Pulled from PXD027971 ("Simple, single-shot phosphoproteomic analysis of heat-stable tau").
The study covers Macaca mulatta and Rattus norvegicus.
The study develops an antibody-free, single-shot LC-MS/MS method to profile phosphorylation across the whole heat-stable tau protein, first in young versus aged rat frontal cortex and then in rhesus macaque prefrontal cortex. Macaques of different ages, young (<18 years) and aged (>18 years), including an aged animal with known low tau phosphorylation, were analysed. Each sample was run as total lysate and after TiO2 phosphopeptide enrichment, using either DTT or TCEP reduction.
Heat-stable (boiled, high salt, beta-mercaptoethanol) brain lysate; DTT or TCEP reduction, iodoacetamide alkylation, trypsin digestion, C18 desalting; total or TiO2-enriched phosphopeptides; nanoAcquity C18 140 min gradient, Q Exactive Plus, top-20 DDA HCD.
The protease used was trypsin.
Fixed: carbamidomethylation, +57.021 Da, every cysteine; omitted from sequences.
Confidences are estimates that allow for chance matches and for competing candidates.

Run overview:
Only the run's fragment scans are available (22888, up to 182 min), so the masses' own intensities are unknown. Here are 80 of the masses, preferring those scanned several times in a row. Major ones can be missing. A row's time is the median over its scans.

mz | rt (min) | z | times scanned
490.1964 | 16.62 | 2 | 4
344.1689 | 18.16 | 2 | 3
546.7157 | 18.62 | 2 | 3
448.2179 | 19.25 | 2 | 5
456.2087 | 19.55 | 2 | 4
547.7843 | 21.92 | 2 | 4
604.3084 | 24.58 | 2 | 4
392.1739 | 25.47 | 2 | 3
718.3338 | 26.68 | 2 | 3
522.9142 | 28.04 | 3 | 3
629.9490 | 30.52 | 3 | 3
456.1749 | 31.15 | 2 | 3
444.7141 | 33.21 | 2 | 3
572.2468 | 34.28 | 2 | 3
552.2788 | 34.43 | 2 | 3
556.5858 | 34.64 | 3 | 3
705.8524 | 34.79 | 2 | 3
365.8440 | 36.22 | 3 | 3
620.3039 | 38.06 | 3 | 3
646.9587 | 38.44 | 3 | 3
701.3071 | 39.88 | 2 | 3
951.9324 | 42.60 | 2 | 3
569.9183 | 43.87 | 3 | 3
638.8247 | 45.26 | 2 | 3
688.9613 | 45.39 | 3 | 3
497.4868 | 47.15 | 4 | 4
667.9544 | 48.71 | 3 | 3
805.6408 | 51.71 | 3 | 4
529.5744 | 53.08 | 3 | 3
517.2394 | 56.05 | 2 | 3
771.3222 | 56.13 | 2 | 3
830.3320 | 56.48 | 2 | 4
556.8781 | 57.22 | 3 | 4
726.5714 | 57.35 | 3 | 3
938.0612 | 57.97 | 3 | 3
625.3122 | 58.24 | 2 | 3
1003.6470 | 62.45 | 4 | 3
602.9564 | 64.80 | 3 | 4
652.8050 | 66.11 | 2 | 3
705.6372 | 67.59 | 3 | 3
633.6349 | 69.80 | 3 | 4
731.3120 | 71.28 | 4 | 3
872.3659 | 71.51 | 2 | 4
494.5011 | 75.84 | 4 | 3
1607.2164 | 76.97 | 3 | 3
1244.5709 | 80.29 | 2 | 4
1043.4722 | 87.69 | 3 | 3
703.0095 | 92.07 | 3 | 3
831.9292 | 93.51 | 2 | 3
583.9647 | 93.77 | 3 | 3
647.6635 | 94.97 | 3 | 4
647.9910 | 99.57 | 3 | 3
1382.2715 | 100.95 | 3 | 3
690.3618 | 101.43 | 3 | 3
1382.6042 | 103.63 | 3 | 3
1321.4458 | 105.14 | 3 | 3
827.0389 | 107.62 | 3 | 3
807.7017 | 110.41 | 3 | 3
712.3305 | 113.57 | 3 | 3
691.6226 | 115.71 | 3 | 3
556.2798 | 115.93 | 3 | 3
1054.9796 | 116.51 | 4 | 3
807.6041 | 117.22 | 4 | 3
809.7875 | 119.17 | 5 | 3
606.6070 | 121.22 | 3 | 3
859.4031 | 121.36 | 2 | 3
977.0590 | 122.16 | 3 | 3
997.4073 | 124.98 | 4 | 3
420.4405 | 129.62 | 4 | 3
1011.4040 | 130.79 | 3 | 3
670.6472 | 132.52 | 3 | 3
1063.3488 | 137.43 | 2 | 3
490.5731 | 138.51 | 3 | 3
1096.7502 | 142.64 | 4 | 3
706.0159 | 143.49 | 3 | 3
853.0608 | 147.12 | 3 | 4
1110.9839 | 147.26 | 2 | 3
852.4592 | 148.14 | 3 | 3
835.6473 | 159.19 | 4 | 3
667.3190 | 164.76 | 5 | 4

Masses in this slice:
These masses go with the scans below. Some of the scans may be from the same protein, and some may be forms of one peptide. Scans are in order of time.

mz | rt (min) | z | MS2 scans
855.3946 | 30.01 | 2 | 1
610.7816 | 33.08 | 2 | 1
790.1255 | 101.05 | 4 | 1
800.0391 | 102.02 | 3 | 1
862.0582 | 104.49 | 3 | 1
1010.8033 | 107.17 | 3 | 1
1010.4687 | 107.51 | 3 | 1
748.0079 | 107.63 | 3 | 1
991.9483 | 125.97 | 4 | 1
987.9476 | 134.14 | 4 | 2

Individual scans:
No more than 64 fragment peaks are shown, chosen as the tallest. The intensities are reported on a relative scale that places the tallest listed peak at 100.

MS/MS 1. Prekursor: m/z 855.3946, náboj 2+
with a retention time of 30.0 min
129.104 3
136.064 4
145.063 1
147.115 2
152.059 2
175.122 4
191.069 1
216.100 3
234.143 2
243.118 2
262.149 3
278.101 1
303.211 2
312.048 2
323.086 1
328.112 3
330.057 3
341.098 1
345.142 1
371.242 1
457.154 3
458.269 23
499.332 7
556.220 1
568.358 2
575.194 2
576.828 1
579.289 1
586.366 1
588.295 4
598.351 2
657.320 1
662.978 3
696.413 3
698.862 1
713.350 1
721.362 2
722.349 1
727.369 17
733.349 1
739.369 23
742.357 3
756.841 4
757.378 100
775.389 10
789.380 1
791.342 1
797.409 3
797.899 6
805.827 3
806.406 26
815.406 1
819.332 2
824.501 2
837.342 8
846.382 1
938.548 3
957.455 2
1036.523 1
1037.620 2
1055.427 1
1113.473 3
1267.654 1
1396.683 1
Candidates:
1. TNEDDVNKQS(ph)PVRK: 99%
From: Uncharacterized protein KIAA1143 homolog (Q5RKH3, Rattus norvegicus)
Annotated peaks: 806.406 = p-98^2+, 499.332 = y4, 216.100 = b2, 938.548 = y8-98, 328.112 = b3-17, 696.413 = y6-98, 1113.473 = b10-98, 568.358 = y5-98, 575.194 = b5, 303.211 = y2, 1037.620 = y9-98, 147.115 = y1, 824.501 = y7-98, 698.862 = y12-98^2+, 733.349 = b13-98^2+, 345.142 = b3, 1036.523 = y8, 846.382 = p-18^2+, 1267.654 = y11-98, 576.828 = y10-98^2+

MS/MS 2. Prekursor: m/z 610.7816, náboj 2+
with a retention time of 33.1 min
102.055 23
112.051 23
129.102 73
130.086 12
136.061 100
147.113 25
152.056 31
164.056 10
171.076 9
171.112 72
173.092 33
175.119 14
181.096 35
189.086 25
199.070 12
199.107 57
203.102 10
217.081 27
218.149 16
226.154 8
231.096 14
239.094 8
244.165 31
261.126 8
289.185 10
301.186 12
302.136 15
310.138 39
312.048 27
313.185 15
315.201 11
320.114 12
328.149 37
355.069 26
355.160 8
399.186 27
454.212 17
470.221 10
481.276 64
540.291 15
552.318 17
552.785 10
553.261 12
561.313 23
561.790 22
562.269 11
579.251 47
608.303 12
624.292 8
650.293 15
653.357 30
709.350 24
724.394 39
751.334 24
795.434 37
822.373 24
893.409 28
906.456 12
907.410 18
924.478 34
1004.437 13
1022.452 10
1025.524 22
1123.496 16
Candidates:
1. PTEAATAPAS(ph)PK: 99%
From: Neural cell adhesion molecule 1 (Ncam1, A0A8I6ACD2, Rattus norvegicus)
Annotated peaks: 129.102 = y1-18, 171.112 = a2, 481.276 = y5-98, 199.107 = b2, 579.251 = y5, 310.138 = b3-18, 724.394 = y8-98, 795.434 = y9-98, 328.149 = b3, 181.096 = b2-18, 924.478 = y10-98, 173.092 = int AT, 244.165 = y2, 653.357 = y7-98, 893.409 = y9, 399.186 = b4, 147.113 = y1, 822.373 = y8, 751.334 = y7, 102.055 = immonium E, 561.790 = p-98^2+, 1025.524 = y11-98, 552.318 = y6-98, 1123.496 = y11, 313.185 = y3-98, 650.293 = y6, 302.136 = int TEA, 231.096 = int TE, 1004.437 = y10-18, 130.086 = y1-17, 553.261 = b6-18, 203.102 = int TE-28, 470.221 = b5, 1022.452 = y10, 624.292 = b7-18, 226.154 = y2-18

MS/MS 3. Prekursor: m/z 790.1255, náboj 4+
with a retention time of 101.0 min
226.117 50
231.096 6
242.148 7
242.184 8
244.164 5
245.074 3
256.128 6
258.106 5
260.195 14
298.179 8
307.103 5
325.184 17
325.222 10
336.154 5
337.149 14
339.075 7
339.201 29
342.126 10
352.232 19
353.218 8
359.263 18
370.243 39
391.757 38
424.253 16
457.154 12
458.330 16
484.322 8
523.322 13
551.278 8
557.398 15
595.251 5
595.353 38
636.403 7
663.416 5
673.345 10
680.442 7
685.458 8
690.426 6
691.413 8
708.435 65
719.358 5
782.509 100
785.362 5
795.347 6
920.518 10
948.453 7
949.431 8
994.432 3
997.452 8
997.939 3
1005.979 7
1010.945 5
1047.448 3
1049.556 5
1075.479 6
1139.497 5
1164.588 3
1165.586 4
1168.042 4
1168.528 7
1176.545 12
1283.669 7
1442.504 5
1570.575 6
Candidates:
1. KIQPQLPDEDGNES(ph)DKEDEQPQVVVLK: 99%
From: Uncharacterized protein KIAA1143 homolog (Q5RKH3, Rattus norvegicus)
Annotated peaks: 782.509 = y7, 708.435 = b6, 226.117 = int QP, 370.243 = b3, 595.353 = b5, 391.757 = y7^2+, 339.201 = int IQP, 352.232 = b3-18, 359.263 = y3, 325.184 = int PQV, 424.253 = int PQVV, 458.330 = y4, 557.398 = y5, 260.195 = y2, 523.322 = int PQVVV, 457.154 = int PDED, 1176.545 = y21-98^2+, 920.518 = b8, 342.126 = int PDE, 298.179 = b5^2+, 691.413 = b6-17, 242.184 = b2, 997.452 = y17^2+, 353.218 = b3-17, 551.278 = int PQLPD, 685.458 = y6, 636.403 = int PQVVVL, 680.442 = a6, 1005.979 = y18-98^2+, 1283.669 = y11, 242.148 = int IQ, 1075.479 = b19-98^2+, 690.426 = b6-18, 1049.556 = b9, 1010.945 = b18-98^2+, 258.106 = int EQ, 1139.497 = b20-98^2+, 1165.586 = b10 M+1, 1164.588 = b10, 245.074 = int DE

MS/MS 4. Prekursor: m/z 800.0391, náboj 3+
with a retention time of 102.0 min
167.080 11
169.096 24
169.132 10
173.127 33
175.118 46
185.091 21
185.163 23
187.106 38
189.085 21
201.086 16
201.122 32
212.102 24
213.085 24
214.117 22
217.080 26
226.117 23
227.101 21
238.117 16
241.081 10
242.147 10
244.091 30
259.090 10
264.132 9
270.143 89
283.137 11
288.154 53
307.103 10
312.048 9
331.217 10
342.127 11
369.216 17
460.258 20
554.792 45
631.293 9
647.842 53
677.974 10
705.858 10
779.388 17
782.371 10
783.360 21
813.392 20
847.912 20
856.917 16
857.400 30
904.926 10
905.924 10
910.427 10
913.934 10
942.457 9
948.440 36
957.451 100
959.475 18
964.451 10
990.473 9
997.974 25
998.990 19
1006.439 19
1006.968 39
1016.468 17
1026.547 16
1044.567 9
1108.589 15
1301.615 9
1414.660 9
Candidates:
1. SSIVSNSS(ph)FDSVPVSLHDERR: 85%
2. SSIVSNS(ph)SFDSVPVSLHDERR: 15%
From: Rap guanine nucleotide exchange factor 2 (Rapgef2, F1M386, Rattus norvegicus)
Annotated peaks, assuming the first: 957.451 = y17-98^2+, 270.143 = b3-18, 288.154 = b3, 647.842 = y11^2+, 175.118 = y1, 554.792 = y9^2+, 460.258 = y3, 813.392 = y14-98^2+, 1006.439 = y17^2+, 369.216 = b4-18, 856.917 = y15-98^2+, 1108.589 = y9, 913.934 = y16-98^2+, 331.217 = y2

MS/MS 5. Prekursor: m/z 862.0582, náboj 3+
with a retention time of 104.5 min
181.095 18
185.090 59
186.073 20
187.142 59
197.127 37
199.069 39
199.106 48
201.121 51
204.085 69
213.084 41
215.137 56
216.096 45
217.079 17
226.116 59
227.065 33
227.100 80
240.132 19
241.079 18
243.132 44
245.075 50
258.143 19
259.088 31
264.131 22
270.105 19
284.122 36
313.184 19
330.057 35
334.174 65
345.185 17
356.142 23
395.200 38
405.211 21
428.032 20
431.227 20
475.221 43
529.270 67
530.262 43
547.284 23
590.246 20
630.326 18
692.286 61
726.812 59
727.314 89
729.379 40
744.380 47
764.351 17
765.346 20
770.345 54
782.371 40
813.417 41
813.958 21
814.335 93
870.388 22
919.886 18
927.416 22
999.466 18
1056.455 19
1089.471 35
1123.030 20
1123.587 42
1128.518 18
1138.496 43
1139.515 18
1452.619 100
Candidates:
1. GLYAAATVISSPS(ph)TEELSHDQGDR: 65%
2. GLYAAATVISSPST(ph)EELSHDQGDR: 30%
From: Rap guanine nucleotide exchange factor 2 (Rapgef2, F1M386, Rattus norvegicus)
Annotated peaks, assuming the first: 1452.619 = y13-98, 814.335 = y7, 727.314 = y6, 529.270 = b6-18, 334.174 = b3, 726.812 = y13-98^2+, 770.345 = y14-98^2+, 475.221 = y4, 729.379 = b8-18, 547.284 = b6, 870.388 = y16-98^2+, 927.416 = y8, 405.211 = b4, 590.246 = y5, 1056.455 = y9, 630.326 = b7-18

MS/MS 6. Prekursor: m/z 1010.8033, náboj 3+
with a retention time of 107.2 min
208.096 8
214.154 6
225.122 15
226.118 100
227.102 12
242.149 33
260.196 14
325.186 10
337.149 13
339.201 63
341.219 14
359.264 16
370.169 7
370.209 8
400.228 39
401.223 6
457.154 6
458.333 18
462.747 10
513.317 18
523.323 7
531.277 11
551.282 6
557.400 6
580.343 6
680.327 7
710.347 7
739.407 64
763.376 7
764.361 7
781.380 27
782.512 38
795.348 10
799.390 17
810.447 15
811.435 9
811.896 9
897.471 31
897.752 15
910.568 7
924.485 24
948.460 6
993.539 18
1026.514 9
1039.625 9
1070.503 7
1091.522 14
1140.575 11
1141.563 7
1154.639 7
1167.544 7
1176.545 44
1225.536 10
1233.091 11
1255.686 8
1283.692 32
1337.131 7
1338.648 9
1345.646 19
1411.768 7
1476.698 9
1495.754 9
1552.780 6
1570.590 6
Candidates:
1. IQPQLPDEDGNES(ph)DKEDEQPQVVVLK selected as M+1: 99%
From: Uncharacterized protein KIAA1143 homolog (Q5RKH3, Rattus norvegicus)
Annotated peaks: 339.201 = b3, 1176.545 = y21-98^2+, 782.512 = y7, 242.149 = b2, 1283.692 = y11, 1345.646 = y24-98^2+, 458.333 = y4, 359.264 = y3, 225.122 = b2-17, 260.196 = y2, 1233.091 = y22-98^2+, 325.186 = int PQV, 1225.536 = y21^2+, 1411.768 = y12, 1070.503 = y19-98^2+, 1154.639 = y10, 523.323 = int PQVVV, 680.327 = int PQLPDE, 910.568 = y8, 948.460 = y17-98^2+, 551.282 = int PQLPD, 457.154 = int PDED, 214.154 = a2, 557.400 = y5, 580.343 = b5

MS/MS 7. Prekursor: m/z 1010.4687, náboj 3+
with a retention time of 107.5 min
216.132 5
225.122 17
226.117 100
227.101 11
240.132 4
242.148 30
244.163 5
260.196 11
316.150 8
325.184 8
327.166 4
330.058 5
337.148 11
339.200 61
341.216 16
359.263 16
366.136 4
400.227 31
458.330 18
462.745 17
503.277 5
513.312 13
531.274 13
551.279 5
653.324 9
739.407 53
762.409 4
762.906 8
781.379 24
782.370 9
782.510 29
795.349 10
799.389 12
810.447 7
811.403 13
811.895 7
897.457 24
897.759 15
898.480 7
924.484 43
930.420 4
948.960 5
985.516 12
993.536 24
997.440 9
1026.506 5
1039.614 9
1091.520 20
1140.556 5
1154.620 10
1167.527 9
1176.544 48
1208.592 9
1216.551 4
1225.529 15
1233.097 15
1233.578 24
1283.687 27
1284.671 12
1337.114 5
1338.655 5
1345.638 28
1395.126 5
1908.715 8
Against scan 3, this peptide measures about 128.09 Da lighter. Shared peaks include that scan's y2, y3, y4, y7, y11 and y17^2+. Moved by the same mass: that scan's b3 to 242.148 (b2 here).
Candidates:
1. IQPQLPDEDGNES(ph)DKEDEQPQVVVLK: 90%
From: Uncharacterized protein KIAA1143 homolog (Q5RKH3, Rattus norvegicus)
Annotated peaks: 339.200 = b3, 1176.544 = y21-98^2+, 242.148 = b2, 782.510 = y7, 1345.638 = y24-98^2+, 1283.687 = y11, 458.330 = y4, 225.122 = b2-17, 359.263 = y3, 1233.097 = y22-98^2+, 1225.529 = y21^2+, 260.196 = y2, 1154.620 = y10, 1039.614 = y9, 997.440 = y17^2+, 325.184 = int PQV, 551.279 = int PQLPD, 1337.114 = y23-18^2+

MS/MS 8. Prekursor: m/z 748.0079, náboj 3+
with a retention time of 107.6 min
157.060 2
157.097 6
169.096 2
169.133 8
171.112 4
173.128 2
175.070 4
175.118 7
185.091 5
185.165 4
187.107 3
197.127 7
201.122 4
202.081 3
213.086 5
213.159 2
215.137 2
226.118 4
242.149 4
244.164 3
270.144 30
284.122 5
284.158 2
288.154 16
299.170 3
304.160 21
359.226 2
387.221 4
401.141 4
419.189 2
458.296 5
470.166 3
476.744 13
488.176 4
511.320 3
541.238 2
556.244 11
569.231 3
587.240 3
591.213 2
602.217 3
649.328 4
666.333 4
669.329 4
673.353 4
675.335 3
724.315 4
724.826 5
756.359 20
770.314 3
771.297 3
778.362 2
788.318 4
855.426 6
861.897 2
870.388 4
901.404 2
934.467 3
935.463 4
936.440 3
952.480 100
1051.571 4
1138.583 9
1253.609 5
Candidates:
1. SSIVSNSS(ph)FDSVPVSLHDER: 50%
2. SSIVSNS(ph)SFDSVPVSLHDER: 30%
3. SSIVS(ph)NSSFDSVPVSLHDER: 20%
From: Rap guanine nucleotide exchange factor 2 (Rapgef2, F1M386, Rattus norvegicus)
Annotated peaks, assuming the first: 952.480 = y8, 270.144 = b3-18, 304.160 = y2, 756.359 = y6, 288.154 = b3, 476.744 = y8^2+, 556.244 = y4, 1138.583 = y10, 169.133 = int VP-28, 197.127 = int VP, 175.118 = y1, 855.426 = y7, 1253.609 = y11, 175.070 = b2, 185.165 = int IV-28, 669.329 = y5, 935.463 = y8-17, 387.221 = b4, 649.328 = int PVSLHD, 201.122 = int SI, 675.335 = b7, 934.467 = y8-18, 202.081 = int SN, 187.107 = int VS, 173.128 = int SI-28, 359.226 = a4, 157.060 = b2-18, 419.189 = y3, 284.158 = int SVP, 213.159 = int IV, 169.096 = int VS-18

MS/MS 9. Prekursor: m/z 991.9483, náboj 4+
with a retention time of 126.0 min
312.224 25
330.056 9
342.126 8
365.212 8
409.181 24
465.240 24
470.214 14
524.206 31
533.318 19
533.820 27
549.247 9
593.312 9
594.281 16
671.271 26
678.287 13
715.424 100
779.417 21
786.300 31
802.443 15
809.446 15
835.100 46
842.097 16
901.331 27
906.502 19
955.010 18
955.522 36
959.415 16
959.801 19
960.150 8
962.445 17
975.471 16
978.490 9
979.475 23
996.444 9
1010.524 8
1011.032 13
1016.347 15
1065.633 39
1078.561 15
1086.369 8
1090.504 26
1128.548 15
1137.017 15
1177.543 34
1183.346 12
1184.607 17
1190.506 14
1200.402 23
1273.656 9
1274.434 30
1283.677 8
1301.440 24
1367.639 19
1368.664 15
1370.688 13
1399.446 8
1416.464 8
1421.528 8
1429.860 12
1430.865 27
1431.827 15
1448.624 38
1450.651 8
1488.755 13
Candidates:
1. LVVPNKGYSSLDQSPDEKPLVALDTDS(ph)DDDFDM(ox)SR: 90%
From: Family with sequence similarity 219 member A (FAM219A, F7HCD2, Macaca mulatta)
Annotated peaks: 524.206 = y4, 786.300 = y6, 901.331 = y7, 671.271 = y5, 312.224 = b3, 409.181 = y3, 1301.440 = y11-98, 1200.402 = y10-98, 979.475 = b18^2+, 1016.347 = y8, 1488.755 = b14, 1183.346 = y9, 1273.656 = b12, 1416.464 = y12-98, 342.126 = int PDE

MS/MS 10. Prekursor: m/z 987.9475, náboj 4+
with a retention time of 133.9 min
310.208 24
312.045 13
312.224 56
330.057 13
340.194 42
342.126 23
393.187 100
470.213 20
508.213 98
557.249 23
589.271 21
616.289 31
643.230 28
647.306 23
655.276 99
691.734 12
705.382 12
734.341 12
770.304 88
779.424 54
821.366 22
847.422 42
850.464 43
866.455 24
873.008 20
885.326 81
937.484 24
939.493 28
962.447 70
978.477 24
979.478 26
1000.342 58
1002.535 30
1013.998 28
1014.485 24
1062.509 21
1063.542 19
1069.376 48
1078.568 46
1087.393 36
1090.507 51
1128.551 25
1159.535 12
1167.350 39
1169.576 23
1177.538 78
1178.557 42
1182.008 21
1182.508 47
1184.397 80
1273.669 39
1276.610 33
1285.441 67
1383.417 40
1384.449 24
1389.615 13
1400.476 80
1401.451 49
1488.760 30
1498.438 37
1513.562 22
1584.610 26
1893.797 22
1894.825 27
Compared with scan 9, this peptide measures about 16.00 Da lighter. The peaks in common include that scan's b3, b12, b14 and b18^2+. Moved by the same mass: scan 9's y3 to 393.187, y4 to 508.213, y5 to 655.276, y6 to 770.304, y7 to 885.326.
Candidates:
1. LVVPNKGYSSLDQSPDEKPLVALDTDS(ph)DDDFDMSR: 90%
From: Family with sequence similarity 219 member A (FAM219A, F7HCD2, Macaca mulatta)
Annotated peaks: 393.187 = y3, 655.276 = y5, 508.213 = y4, 770.304 = y6, 885.326 = y7, 1184.397 = y10-98, 1400.476 = y12-98, 1285.441 = y11-98, 1000.342 = y8, 312.224 = b3, 1069.376 = y9-98, 1182.508 = y21-98^2+ M+1, 340.194 = int PNK, 1383.417 = y11, 1167.350 = y9, 1273.669 = b12, 1498.438 = y12, 1488.760 = b14, 643.230 = y11-98^2+, 979.478 = b18^2+, 1584.610 = y14-98, 310.208 = int PLV, 647.306 = int PNKGYS, 342.126 = int PDE, 1513.562 = y13-98, 1893.797 = y17-98, 1182.008 = y21-98^2+

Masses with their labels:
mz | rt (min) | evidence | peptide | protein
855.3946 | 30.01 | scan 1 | TNEDDVNKQS(ph)PVRK | Uncharacterized protein KIAA1143 homolog (Q5RKH3)
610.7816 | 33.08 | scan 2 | PTEAATAPAS(ph)PK | Ncam1
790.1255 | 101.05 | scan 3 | KIQPQLPDEDGNES(ph)DKEDEQPQVVVLK | Uncharacterized protein KIAA1143 homolog (Q5RKH3)
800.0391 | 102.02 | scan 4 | SSIVSNSS(ph)FDSVPVSLHDERR (site uncertain) | Rapgef2
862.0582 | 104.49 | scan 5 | GLYAAATVISSPS(ph)TEELSHDQGDR (site uncertain) | Rapgef2
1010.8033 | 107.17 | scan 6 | IQPQLPDEDGNES(ph)DKEDEQPQVVVLK selected as M+1 | Uncharacterized protein KIAA1143 homolog (Q5RKH3)
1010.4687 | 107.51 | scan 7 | IQPQLPDEDGNES(ph)DKEDEQPQVVVLK | Uncharacterized protein KIAA1143 homolog (Q5RKH3)
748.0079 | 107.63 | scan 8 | SSIVSNSS(ph)FDSVPVSLHDER (site uncertain) | Rapgef2
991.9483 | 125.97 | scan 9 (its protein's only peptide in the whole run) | LVVPNKGYSSLDQSPDEKPLVALDTDS(ph)DDDFDM(ox)SR | FAM219A (rests on one peptide)
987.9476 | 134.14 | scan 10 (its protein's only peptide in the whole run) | LVVPNKGYSSLDQSPDEKPLVALDTDS(ph)DDDFDMSR | FAM219A (rests on one peptide)

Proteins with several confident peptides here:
- Scans 1, 3, 6 and 7: 3 peptides of Uncharacterized protein KIAA1143 homolog (Q5RKH3, Rattus norvegicus). These scans cover residues 37-63 and 121-134 of its 155 residues.
- Scans 4, 5 and 8: 3 peptides of Rap guanine nucleotide exchange factor 2 (Rapgef2, F1M386, Rattus norvegicus). These scans cover residues 1151-1171 and 1212-1235 of its 1496 residues.